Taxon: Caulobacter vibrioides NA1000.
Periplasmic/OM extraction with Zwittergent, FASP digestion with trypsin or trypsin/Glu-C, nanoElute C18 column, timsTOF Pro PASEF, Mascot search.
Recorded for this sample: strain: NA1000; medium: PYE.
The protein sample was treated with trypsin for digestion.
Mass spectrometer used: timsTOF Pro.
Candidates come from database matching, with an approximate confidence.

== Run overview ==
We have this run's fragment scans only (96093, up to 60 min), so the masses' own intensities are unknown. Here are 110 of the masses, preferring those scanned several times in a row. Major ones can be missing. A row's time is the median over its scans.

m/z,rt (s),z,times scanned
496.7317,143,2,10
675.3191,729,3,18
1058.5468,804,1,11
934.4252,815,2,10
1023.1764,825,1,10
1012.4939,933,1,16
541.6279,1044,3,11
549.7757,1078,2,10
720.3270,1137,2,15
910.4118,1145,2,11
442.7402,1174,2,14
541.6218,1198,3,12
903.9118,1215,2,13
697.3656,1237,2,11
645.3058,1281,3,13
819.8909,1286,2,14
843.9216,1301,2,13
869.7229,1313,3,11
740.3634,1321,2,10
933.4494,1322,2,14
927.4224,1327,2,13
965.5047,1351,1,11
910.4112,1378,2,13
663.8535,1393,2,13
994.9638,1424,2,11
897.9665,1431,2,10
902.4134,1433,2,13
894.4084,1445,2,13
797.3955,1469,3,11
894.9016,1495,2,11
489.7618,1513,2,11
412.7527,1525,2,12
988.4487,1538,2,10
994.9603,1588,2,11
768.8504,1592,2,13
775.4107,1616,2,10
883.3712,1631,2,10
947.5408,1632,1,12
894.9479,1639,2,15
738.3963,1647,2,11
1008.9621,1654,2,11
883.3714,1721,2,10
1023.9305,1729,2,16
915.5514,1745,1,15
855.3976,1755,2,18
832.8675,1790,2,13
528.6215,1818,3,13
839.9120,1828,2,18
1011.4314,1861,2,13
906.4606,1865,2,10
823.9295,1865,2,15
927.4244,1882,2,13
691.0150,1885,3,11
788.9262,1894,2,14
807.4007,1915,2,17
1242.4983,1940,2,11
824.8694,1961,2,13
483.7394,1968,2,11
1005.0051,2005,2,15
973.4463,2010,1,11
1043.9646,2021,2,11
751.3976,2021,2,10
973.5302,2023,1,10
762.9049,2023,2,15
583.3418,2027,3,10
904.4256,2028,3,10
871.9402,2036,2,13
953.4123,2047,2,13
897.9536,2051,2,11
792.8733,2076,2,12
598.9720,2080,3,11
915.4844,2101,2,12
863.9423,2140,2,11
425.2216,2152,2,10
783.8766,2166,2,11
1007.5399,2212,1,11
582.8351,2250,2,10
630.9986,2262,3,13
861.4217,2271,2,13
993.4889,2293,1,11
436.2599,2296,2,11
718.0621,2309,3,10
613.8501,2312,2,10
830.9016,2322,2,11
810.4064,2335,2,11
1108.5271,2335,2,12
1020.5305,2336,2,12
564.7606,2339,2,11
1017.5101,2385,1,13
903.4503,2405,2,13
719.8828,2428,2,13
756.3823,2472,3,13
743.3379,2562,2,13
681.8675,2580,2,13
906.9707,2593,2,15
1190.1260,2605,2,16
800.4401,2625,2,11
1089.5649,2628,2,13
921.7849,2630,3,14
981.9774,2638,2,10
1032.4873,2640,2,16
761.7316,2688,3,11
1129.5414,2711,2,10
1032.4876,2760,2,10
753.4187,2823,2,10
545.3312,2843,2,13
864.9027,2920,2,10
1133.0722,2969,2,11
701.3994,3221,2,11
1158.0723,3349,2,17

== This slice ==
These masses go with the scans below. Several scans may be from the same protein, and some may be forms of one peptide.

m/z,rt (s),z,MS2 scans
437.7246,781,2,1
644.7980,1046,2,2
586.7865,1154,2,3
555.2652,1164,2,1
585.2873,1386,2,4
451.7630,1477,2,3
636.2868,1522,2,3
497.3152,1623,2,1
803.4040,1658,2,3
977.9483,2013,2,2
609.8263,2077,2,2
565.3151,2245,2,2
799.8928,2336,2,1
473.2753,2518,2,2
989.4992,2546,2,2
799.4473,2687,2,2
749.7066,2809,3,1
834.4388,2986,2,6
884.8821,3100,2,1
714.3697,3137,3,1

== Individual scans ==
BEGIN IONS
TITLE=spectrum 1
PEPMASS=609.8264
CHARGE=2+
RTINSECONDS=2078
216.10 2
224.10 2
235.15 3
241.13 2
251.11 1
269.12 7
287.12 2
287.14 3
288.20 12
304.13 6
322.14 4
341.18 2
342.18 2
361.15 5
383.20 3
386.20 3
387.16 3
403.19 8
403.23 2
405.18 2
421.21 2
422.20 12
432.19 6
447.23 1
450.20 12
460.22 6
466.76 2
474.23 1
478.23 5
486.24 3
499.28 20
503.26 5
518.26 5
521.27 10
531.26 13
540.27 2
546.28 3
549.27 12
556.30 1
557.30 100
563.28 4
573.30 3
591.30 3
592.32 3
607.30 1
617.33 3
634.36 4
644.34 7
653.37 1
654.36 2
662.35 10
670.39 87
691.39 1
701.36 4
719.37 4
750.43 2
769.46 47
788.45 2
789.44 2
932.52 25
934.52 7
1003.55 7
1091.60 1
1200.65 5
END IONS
Peaks accounted for:
288.20 → y2 +LR
403.23 → y3 +D
557.30 → y5 +GP
670.39 → y6 +L
769.46 → y7 +V
932.52 → y8 +Y
466.76 → y8++
1003.55 → y9 +A
216.10 → b3 +GAS
287.14 → b4 +A
450.20 → b5 +Y
549.27 → b6 +V
662.35 → b7 +L
719.37 → b8 +G
386.20 → y3-NH3
269.12 → b4-H2O
432.19 → b5-H2O
531.26 → b6-H2O
644.34 → b7-H2O
701.36 → b8-H2O
422.20 → a5
521.27 → a6
634.36 → a7
304.13 → internal-SAY-H2O
322.14 → internal-SAY
421.21 → internal-SAYV
Peptide matches:
1) GASAYVLGPDLR | almost certain, 99%
From: Cupin superfamily protein (CCNA_00552, A0A0H3C403)

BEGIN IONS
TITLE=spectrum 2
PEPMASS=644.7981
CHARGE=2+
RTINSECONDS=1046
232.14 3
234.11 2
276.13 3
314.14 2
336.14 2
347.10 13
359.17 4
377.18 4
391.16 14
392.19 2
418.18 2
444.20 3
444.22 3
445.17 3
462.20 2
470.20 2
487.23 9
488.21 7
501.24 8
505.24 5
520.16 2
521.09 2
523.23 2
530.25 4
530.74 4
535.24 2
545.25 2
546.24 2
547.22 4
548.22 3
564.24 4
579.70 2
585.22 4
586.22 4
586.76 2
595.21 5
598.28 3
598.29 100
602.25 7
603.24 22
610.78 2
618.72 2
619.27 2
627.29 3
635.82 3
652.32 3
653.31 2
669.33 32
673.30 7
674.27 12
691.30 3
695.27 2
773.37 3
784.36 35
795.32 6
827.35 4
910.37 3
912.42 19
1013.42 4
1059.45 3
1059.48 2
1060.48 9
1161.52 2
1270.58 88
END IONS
Peaks accounted for:
232.14 → y2 +GR
444.22 → y4 +PD
501.24 → y5 +G
598.29 → y6 +P
669.33 → y7 +A
784.36 → y8 +D
912.42 → y9 +Q
1059.48 → y10 +F
530.25 → y10++
377.18 → b3 +QTF
505.24 → b4 +Q
691.30 → b6 +DA
359.17 → b3-H2O
487.23 → b4-H2O
488.21 → b4-NH3
602.25 → b5-H2O
603.24 → b5-NH3
673.30 → b6-H2O
674.27 → b6-NH3
276.13 → internal-FQ
391.16 → internal-FQD
Peptide matches:
1) QTFQDAPGPDGR | almost certain, 99%
From: Cupin superfamily protein (CCNA_00552, A0A0H3C403)
Likely interfering peptide: DC(cam)AFTC(cam)AQC(cam)R, 2+, precursor 644.75. Ions: b3 347.10, b5 595.21, y6 795.32, y8 1013.42

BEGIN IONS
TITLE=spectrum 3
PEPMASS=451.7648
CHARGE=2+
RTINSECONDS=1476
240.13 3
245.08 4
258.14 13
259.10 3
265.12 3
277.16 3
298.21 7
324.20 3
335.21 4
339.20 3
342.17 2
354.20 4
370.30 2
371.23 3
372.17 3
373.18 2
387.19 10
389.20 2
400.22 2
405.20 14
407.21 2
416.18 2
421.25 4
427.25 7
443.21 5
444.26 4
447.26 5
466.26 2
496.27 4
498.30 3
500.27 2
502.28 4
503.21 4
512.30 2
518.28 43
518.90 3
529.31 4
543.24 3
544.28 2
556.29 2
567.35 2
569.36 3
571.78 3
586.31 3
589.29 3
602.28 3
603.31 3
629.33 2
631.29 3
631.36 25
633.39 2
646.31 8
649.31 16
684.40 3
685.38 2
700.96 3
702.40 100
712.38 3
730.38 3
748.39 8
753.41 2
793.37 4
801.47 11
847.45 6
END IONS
Peaks accounted for:
405.20 → y3 +EEK
518.28 → y4 +I
631.36 → y5 +L
702.40 → y6 +A
801.47 → y7 +V
258.14 → y2-H2O
387.19 → y3-H2O
500.27 → y4-H2O
684.40 → y6-H2O
685.38 → y6-NH3
427.25 → internal-ALIE
Peptide matches:
1) TVALIEEK | almost certain, 99%
From: Lysine--tRNA ligase (lysS, B8GXH3)

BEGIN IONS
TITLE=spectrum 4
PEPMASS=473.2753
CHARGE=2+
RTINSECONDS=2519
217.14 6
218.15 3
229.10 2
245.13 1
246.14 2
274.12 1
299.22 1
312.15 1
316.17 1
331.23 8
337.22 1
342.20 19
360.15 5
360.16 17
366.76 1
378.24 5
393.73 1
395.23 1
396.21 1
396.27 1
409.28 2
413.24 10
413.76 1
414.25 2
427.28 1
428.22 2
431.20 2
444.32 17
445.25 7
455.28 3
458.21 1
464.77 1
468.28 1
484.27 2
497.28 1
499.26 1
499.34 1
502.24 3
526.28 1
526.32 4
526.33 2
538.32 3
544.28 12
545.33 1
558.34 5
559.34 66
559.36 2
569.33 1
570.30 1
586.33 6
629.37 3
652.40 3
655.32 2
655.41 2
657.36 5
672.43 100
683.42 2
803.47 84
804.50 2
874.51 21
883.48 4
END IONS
Peaks accounted for:
218.15 → y2 +AK
331.23 → y3 +L
444.32 → y4 +L
559.34 → y5 +D
672.43 → y6 +L
803.47 → y7 +M
874.51 → y8 +A
274.12 → b3 +AAM
502.24 → b5 +LD
393.73 → y7-NH3++
217.14 → internal-ML-CO
245.13 → internal-ML
316.17 → internal-AML
342.20 → internal-LDL
360.16 → internal-MLD
413.24 → internal-DLLA
431.20 → internal-AMLD
455.28 → internal-LDLL
Peptide matches:
1) AAMLDLLAK | almost certain, 99%
From: Lysine--tRNA ligase (lysS, B8GXH3)

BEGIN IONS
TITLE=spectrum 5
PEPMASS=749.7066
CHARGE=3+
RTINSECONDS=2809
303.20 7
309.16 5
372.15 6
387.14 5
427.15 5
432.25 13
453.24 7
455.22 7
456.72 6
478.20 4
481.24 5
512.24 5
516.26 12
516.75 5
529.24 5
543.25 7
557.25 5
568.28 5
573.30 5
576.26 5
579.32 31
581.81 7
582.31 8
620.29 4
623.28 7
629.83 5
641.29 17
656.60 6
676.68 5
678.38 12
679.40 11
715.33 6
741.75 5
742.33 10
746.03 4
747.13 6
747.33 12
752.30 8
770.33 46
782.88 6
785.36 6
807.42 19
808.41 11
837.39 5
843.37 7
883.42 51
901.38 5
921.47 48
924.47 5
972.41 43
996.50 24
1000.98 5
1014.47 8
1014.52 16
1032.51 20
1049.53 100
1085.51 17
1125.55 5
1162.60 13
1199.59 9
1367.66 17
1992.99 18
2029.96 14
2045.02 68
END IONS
Peaks accounted for:
303.20 → y3 +VGK
432.25 → y4 +E
579.32 → y5 +F
678.38 → y6 +V
807.42 → y7 +E
921.47 → y8 +N
1049.53 → y9 +Q
1162.60 → y10 +I
581.81 → y10++
2045.02 → y19
529.24 → b6
843.37 → b9 +QDA
972.41 → b10 +E
1032.51 → y9-NH3
516.26 → y9-H2O++
516.75 → y9-NH3++
573.30 → y10-NH3++
629.83 → y11-NH3++
372.15 → internal-QNE
582.31 → y10++ M+1
Peptide matches:
1) AMPAGTQDAELIQNEVFEVGK | almost certain, 99%
From: Lysine--tRNA ligase (lysS, B8GXH3)

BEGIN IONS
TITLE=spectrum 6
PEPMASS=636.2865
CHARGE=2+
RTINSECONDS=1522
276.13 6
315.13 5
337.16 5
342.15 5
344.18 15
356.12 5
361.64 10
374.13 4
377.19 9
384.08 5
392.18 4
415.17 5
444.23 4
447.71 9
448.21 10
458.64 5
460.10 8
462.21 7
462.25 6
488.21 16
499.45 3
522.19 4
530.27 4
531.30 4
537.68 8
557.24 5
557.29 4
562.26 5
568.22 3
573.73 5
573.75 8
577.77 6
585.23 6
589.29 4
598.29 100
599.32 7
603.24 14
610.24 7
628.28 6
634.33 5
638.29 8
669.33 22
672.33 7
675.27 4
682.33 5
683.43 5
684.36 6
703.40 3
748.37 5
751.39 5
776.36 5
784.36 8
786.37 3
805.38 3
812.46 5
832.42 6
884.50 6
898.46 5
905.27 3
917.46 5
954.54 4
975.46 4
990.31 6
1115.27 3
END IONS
Relative to scan 2, this peptide measures about 17.02 Da lighter. Shared peaks include that scan's y6, y7 and y8. Shifted by that mass: that scan's b4 to 488.21.
Peaks accounted for:
598.29 → y6
669.33 → y7 +A
784.36 → y8 +D
488.21 → b4
603.24 → b5 +D
447.71 → y9-H2O++
342.15 → b3-H2O
585.23 → b5-H2O
315.13 → internal-QDA
448.21 → y9-H2O++ M+1
Peptide matches:
1) (pyro)-QTFQDAPGPDGR | highly likely, 90%
From: Cupin superfamily protein (CCNA_00552, A0A0H3C403)

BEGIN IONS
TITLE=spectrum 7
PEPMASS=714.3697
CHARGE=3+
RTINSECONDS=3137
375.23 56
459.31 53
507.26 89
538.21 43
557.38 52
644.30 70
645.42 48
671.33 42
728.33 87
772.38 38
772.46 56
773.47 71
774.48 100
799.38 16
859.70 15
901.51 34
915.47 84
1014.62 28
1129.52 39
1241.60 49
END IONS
Peaks accounted for:
557.38 → y5
772.46 → y7 +QS
901.51 → y8 +E
728.33 → b6
799.38 → b7 +A
Peptide matches:
1) MRPDVEAAAADIEQSVGLLR | highly likely, 90%
From: Peptide chain release factor 2 (prfB, A0A290MPV4)

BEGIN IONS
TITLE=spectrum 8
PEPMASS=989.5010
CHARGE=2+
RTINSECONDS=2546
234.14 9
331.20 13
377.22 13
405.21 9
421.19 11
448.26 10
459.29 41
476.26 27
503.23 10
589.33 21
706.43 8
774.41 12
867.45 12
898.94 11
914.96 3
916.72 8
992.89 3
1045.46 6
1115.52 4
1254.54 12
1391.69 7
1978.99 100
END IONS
Peaks accounted for:
234.14 → y2 +SK
331.20 → y3 +P
459.29 → y4 +K
405.21 → b4
476.26 → b5 +A
589.33 → b6 +I
377.22 → a4
Peptide matches:
1) LAGYAINYYEDFVKPSK | highly likely, 90%
From: Lysine--tRNA ligase (lysS, B8GXH3)

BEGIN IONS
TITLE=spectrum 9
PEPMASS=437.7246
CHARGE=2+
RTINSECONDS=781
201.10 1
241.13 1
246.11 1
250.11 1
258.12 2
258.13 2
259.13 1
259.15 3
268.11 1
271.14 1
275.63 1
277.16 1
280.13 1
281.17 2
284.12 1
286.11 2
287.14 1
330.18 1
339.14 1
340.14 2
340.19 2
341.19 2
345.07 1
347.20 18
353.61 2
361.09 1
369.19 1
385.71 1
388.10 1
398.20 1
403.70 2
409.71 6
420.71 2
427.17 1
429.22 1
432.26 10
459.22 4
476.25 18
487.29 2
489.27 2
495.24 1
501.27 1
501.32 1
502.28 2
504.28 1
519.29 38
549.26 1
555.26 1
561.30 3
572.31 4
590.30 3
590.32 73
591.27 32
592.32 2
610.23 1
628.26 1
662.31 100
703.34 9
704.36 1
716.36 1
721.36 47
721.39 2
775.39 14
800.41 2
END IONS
Peaks accounted for: nothing assigned
Peptide matches: no reliable match

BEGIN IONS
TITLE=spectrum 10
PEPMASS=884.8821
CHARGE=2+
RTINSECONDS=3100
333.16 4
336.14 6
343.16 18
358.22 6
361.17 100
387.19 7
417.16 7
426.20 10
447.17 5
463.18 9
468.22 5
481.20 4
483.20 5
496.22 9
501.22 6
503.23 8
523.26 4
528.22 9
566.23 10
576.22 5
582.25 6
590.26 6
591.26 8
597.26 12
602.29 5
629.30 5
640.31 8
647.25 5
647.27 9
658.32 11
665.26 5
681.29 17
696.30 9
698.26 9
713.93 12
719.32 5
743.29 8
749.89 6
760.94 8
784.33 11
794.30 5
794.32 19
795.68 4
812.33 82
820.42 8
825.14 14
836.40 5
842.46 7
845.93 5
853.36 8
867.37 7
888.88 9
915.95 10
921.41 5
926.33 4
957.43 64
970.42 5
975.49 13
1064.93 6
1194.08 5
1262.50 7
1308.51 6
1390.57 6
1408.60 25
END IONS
Peaks accounted for:
361.17 → y4
957.43 → y9
481.20 → b4
812.33 → b7 +EMA
1408.60 → b12
343.16 → y4-H2O
794.32 → b7-H2O
1390.57 → b12-H2O
784.33 → a7
387.19 → internal-TPST
463.18 → internal-EGFE
597.26 → internal-PPDWT
Peptide matches:
1) FEGFEMAPPDWTPSTG | about even, 60%
From: Cupin superfamily protein (CCNA_00552, A0A0H3C403), if the peptide is right

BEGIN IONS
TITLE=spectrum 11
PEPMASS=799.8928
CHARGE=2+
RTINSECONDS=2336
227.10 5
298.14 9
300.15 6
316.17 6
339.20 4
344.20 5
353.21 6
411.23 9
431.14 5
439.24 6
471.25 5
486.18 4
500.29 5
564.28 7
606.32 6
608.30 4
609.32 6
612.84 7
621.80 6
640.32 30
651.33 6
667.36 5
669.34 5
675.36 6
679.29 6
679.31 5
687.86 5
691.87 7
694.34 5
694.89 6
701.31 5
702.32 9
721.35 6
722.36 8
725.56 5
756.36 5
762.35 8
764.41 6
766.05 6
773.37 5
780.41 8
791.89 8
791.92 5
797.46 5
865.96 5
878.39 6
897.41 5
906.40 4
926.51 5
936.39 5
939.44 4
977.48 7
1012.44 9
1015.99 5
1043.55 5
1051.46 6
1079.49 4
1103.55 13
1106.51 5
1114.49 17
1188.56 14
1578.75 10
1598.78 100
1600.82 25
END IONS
Peaks accounted for:
878.39 → y8
977.48 → y9 +V
1188.56 → y11 +PN
651.33 → y12++ +L
298.14 → b3 +APE
411.23 → b4 +L
1598.78 → precursor
Peptide matches:
1) APELPNVTADMGEVR | highly likely, 90%
From: Cell elongation specific D,D-transpeptidase (CCNA_01615, A0A0H3C8J0)

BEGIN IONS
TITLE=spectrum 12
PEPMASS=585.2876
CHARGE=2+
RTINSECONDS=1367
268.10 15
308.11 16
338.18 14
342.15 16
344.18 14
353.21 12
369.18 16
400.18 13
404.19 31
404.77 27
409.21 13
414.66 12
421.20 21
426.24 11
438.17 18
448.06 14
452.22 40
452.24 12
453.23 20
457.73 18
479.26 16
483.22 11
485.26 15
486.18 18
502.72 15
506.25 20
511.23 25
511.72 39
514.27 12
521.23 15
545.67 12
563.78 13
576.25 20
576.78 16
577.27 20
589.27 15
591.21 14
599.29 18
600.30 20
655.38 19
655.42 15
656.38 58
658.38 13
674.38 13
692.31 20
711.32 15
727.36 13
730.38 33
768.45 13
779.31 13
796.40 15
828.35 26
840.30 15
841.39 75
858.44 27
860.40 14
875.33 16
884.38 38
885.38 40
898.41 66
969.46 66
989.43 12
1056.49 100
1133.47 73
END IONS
Peaks accounted for:
338.18 → y2 +YR
452.22 → y3 +N
599.29 → y4 +F
727.36 → y5 +Q
841.39 → y6 +N
421.20 → y6++
898.41 → y7 +G
969.46 → y8 +A
1056.49 → y9 +S
576.78 → precursor-NH3++
Peptide matches:
1) LSAGNQFNYR | almost certain, 99%
From: Cell elongation specific D,D-transpeptidase (CCNA_01615, A0A0H3C8J0)

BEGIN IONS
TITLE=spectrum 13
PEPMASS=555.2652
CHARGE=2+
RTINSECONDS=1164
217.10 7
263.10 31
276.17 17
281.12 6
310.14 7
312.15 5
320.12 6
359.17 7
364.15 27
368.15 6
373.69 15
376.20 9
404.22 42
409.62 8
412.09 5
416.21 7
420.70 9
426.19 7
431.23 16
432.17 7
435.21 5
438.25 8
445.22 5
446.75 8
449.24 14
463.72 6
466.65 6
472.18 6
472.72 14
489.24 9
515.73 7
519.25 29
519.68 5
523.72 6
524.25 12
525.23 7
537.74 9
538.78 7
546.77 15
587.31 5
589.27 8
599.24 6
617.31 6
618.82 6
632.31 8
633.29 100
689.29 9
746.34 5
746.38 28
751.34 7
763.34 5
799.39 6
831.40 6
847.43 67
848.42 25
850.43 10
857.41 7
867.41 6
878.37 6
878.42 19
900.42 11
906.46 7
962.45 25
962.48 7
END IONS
Peaks accounted for:
276.17 → y2 +TR
404.22 → y4 +GA
519.25 → y5 +D
633.29 → y6 +N
746.38 → y7 +L
373.69 → y7++
847.43 → y8 +T
962.45 → y9 +D
263.10 → b2 +FD
364.15 → b3 +T
472.72 → y9-H2O++
Peptide matches:
1) FDTLNDGATR | more likely than not, 65%
2) FDTINDGATR | less likely, 35%
From: MutT/nudix family phosphohydrolase (CCNA_02541, A0A0H3CA18)

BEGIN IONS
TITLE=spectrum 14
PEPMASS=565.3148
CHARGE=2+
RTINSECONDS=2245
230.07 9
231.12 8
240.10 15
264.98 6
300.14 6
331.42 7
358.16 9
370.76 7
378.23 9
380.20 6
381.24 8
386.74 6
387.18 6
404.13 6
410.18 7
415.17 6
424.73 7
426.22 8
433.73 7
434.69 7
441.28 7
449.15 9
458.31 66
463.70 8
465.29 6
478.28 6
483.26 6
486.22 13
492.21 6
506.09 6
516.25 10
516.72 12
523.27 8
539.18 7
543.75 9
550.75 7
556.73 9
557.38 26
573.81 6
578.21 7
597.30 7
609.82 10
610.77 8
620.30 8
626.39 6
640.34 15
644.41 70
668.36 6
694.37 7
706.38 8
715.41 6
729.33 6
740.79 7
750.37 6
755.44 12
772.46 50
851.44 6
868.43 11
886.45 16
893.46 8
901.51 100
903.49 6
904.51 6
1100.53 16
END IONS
Against scan 7, the neutral mass is about 1011.47 Da lighter. Shared peaks include scan 7's y5, y7 and y8.
Peaks accounted for:
458.31 → y4
557.38 → y5 +V
644.41 → y6 +S
772.46 → y7 +Q
386.74 → y7++
901.51 → y8 +E
358.16 → b3 +DIE
486.22 → b4 +Q
729.33 → b7 +SVG
441.28 → y4-NH3
626.39 → y6-H2O
755.44 → y7-NH3
378.23 → y7-NH3++
Peptide matches:
1) DIEQSVGLLR | almost certain, 99%
From: Peptide chain release factor 2 (prfB, A0A290MPV4)

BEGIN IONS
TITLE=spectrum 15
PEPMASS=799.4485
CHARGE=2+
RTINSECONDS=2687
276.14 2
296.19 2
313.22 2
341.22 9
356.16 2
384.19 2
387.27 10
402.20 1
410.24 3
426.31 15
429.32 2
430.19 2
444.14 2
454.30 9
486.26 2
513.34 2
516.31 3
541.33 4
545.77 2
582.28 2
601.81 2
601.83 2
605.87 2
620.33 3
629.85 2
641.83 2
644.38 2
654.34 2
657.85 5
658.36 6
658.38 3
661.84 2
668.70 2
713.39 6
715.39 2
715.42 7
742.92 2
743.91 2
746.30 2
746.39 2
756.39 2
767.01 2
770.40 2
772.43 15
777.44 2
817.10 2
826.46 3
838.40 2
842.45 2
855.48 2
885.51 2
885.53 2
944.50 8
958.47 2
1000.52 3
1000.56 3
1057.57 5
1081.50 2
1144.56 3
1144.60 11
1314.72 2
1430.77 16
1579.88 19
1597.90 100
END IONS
Peaks accounted for:
387.27 → y3 +IVR
516.31 → y4 +E
644.38 → y5 +Q
715.42 → y6 +A
772.43 → y7 +G
885.51 → y8 +L
1000.56 → y9 +D
1057.57 → y10 +G
1144.60 → y11 +S
1314.72 → y13 +GL
657.85 → y13++
742.92 → y15++ +GL
341.22 → b4
454.30 → b5 +L
541.33 → b6 +S
713.39 → b8 +GD
826.46 → b9 +L
620.33 → y12-H2O++
426.31 → a5
513.34 → a6
1597.90 → precursor
658.36 → y13++ M+1
Peptide matches:
1) LGLGLSGDLGAQEIVR | almost certain, 99%
From: Cupin superfamily protein (CCNA_00552, A0A0H3C403)

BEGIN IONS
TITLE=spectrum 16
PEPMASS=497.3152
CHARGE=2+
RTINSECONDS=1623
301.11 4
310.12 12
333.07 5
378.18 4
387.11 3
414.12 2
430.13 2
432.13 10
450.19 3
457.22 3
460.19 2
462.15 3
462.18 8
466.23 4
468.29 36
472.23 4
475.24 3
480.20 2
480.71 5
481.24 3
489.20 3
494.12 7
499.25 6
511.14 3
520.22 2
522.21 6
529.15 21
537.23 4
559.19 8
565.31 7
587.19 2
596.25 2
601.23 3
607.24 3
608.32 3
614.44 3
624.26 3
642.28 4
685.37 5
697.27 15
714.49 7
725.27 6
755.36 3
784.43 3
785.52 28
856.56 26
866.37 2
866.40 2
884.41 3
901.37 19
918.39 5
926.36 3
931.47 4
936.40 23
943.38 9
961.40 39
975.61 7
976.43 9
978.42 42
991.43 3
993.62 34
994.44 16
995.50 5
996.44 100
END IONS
Peaks accounted for:
714.49 → y6
785.52 → y7 +A
856.56 → y8 +A
993.62 → precursor
Peptide matches:
1) HAATLIIVR | highly likely, 90%
From: MutT/nudix family phosphohydrolase (CCNA_02541, A0A0H3CA18)

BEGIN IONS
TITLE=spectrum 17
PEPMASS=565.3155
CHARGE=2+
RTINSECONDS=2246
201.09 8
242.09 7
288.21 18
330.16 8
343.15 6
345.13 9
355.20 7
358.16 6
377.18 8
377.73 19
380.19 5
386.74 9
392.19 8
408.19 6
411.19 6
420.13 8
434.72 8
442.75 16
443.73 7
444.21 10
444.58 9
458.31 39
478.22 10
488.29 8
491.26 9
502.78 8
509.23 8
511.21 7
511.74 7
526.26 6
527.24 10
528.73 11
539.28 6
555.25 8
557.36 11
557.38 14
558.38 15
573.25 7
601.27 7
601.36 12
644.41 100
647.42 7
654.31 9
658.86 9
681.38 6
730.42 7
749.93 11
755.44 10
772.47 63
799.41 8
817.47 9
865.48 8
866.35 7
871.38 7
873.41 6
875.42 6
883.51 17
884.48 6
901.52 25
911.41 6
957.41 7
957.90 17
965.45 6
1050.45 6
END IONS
The same precursor as scan 14 and at about the same time. Shared peaks include scan 14's b3, y4, y5, y6, y7, y7++ and y8.
Peaks accounted for:
288.21 → y2 +LR
458.31 → y4 +GL
557.38 → y5 +V
644.41 → y6 +S
772.47 → y7 +Q
386.74 → y7++
901.52 → y8 +E
358.16 → b3 +DIE
573.25 → b5 +QS
755.44 → y7-NH3
377.73 → y7-H2O++
883.51 → y8-H2O
884.48 → y8-NH3
442.75 → y8-NH3++
555.25 → b5-H2O
654.31 → b6-H2O
330.16 → a3
444.21 → internal-EQSV
Peptide matches:
1) DIEQSVGLLR | almost certain, 99%
From: Peptide chain release factor 2 (prfB, A0A290MPV4)

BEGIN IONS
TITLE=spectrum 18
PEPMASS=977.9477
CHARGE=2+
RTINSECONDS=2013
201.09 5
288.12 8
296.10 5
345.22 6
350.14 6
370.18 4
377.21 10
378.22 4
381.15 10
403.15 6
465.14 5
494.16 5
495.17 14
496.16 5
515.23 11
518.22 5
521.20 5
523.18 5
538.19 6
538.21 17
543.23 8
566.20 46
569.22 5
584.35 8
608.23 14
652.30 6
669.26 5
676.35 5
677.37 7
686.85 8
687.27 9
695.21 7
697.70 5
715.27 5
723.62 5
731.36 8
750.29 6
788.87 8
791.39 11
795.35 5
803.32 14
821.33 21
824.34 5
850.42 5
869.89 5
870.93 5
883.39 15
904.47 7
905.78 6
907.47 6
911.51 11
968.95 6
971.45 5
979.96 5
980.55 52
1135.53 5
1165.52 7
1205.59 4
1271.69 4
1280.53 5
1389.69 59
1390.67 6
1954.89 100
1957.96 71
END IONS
Peaks accounted for:
377.21 → y3 +TTR
676.35 → y6 +AEV
791.39 → y7 +D
904.47 → y8 +L
1205.59 → y11 +ATE
1389.69 → y13 +PS
869.89 → y16++ +YDA
495.17 → b4
566.20 → b5 +A
750.29 → b7 +PS
821.33 → b8 +A
686.85 → y13-NH3++
803.32 → b8-H2O
538.21 → a5
968.95 → precursor-H2O++
1954.89 → precursor
350.14 → internal-YDA
Peptide matches:
1) TDYDAPSATELDAEVTTR | almost certain, 99%
From: MutT/nudix family phosphohydrolase (CCNA_02541, A0A0H3CA18)

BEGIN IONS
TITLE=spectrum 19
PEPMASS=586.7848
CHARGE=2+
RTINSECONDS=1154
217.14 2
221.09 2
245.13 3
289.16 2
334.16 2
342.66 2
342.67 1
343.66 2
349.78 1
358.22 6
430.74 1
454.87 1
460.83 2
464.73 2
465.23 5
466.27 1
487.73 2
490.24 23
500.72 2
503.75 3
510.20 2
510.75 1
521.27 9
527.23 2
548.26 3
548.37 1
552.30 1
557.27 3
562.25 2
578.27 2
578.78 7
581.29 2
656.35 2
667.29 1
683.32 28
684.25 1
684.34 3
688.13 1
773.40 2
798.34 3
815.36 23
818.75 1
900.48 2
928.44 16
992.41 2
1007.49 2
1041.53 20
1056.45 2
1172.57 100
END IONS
Peaks accounted for:
490.24 → y4
465.23 → b4
578.27 → precursor-NH3++
1172.57 → precursor
Peptide matches:
1) NRGHAFMPDK | less likely, 35%
From: a variant or close relative of MutT/nudix family phosphohydrolase (CCNA_02541, A0A0H3CA18), if the peptide is right

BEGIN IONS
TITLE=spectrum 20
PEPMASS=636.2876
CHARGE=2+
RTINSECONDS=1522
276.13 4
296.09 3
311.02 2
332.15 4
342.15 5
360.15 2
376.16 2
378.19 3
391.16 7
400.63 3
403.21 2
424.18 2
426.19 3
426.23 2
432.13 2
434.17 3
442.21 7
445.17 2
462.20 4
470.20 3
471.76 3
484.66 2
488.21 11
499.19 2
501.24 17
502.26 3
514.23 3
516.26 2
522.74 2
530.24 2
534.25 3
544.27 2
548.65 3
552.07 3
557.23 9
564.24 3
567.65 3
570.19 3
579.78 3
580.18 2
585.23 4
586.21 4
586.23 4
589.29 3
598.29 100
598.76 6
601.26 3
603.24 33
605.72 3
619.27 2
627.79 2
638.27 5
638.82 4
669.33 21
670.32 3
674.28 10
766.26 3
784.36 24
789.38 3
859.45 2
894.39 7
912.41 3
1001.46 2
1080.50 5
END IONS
The same precursor as scan 6 and at about the same time. Shared peaks include scan 6's b4, b5, y6, y7 and y8.
Peaks accounted for:
501.24 → y5
598.29 → y6 +P
669.33 → y7 +A
784.36 → y8 +D
912.41 → y9 +Q
488.21 → b4
603.24 → b5 +D
674.28 → b6 +A
342.15 → b3-H2O
470.20 → b4-H2O
585.23 → b5-H2O
424.18 → internal-PGPDG
462.20 → internal-FQDA
Peptide matches:
1) (pyro)-QTFQDAPGPDGR | highly likely, 90%
From: Cupin superfamily protein (CCNA_00552, A0A0H3C403)

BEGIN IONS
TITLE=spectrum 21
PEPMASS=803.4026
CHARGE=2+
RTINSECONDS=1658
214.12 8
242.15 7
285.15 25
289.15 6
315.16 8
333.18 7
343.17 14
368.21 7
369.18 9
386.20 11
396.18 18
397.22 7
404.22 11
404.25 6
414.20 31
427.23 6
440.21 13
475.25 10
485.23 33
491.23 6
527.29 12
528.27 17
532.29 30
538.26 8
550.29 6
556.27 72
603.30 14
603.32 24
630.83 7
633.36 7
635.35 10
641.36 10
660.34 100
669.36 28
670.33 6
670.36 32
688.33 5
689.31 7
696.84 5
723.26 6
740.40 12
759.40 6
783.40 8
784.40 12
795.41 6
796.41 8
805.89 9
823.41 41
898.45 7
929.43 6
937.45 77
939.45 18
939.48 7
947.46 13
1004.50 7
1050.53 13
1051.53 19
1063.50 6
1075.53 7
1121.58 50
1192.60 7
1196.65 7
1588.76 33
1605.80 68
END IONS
Peaks accounted for:
404.22 → y4
475.25 → y5 +A
532.29 → y6 +G
603.32 → y7 +A
660.34 → y8 +G
823.41 → y9 +Y
937.45 → y10 +N
1050.53 → y11 +L
1121.58 → y12 +A
1192.60 → y13 +A
696.84 → y15++ +AE
214.12 → b3 +AAA
285.15 → b4 +A
414.20 → b5 +E
485.23 → b6 +A
556.27 → b7 +A
669.36 → b8 +L
783.40 → b9 +N
688.33 → y15-NH3++
396.18 → b5-H2O
538.26 → b7-H2O
929.43 → b10-NH3
386.20 → a5
528.27 → a7
641.36 → a8
1605.80 → precursor
Peptide matches:
1) AAAAEAALNYGAGAAASR | almost certain, 99%
From: Putative 8-amino-7-oxononanoate synthase (bioF, B8GVE2)

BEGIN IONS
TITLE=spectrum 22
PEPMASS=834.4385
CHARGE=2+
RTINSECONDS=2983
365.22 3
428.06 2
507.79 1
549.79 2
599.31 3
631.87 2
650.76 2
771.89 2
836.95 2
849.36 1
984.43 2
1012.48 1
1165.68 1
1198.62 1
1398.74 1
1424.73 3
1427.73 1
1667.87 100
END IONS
Peaks accounted for: nothing assigned
Peptide matches: no peptide assigned

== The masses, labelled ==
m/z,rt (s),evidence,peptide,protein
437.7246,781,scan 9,not assigned,-
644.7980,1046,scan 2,QTFQDAPGPDGR,Cupin superfamily protein (A0A0H3C403)
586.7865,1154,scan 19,NRGHAFMPDK (only a guess),"a variant or close relative of MutT/nudix family phosphohydrolase (A0A0H3CA18), if the peptide is right"
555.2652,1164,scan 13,FDTLNDGATR (I or L uncertain),MutT/nudix family phosphohydrolase (A0A0H3CA18)
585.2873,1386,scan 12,LSAGNQFNYR,"Cell elongation specific D,D-transpeptidase (A0A0H3C8J0)"
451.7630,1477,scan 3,TVALIEEK,lysS
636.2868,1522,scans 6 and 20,(pyro)-QTFQDAPGPDGR,Cupin superfamily protein (A0A0H3C403)
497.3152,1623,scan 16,HAATLIIVR,MutT/nudix family phosphohydrolase (A0A0H3CA18)
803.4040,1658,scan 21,AAAAEAALNYGAGAAASR,bioF
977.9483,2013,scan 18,TDYDAPSATELDAEVTTR,MutT/nudix family phosphohydrolase (A0A0H3CA18)
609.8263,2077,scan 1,GASAYVLGPDLR,Cupin superfamily protein (A0A0H3C403)
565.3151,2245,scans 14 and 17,DIEQSVGLLR,prfB
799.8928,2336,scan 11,APELPNVTADMGEVR,"Cell elongation specific D,D-transpeptidase (A0A0H3C8J0)"
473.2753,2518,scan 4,AAMLDLLAK,lysS
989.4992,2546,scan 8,LAGYAINYYEDFVKPSK,lysS
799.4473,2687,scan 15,LGLGLSGDLGAQEIVR,Cupin superfamily protein (A0A0H3C403)
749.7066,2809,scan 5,AMPAGTQDAELIQNEVFEVGK,lysS
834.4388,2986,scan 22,not assigned,-
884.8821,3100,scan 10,FEGFEMAPPDWTPSTG (uncertain),"Cupin superfamily protein (A0A0H3C403), if the peptide is right"
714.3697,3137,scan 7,MRPDVEAAAADIEQSVGLLR,prfB

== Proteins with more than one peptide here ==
- Scans 1, 2, 6, 15 and 20: 3 peptides of Cupin superfamily protein (CCNA_00552, A0A0H3C403). These scans cover residues 7-22, 37-48 and 94-105 of its 156 residues. Scan 10 may belong here too.
- Scans 3, 4, 5 and 8: 4 peptides of Lysine--tRNA ligase (lysS, B8GXH3). These scans cover residues 446-462, 473-481, 484-504 and 543-550 of its 552 residues.
- Scans 7, 14 and 17: 2 peptides of Peptide chain release factor 2 (prfB, A0A290MPV4). These scans cover residues 1-20 of its 374 residues.
- Scans 11 and 12: 2 peptides of Cell elongation specific D,D-transpeptidase (CCNA_01615, A0A0H3C8J0). These scans cover residues 54-63 and 151-165 of its 672 residues.
- Scans 13, 16 and 18: 3 peptides of MutT/nudix family phosphohydrolase (CCNA_02541, A0A0H3CA18). These scans cover residues 10-19, 29-37 and 71-88 of its 242 residues. Scan 19 may belong here too.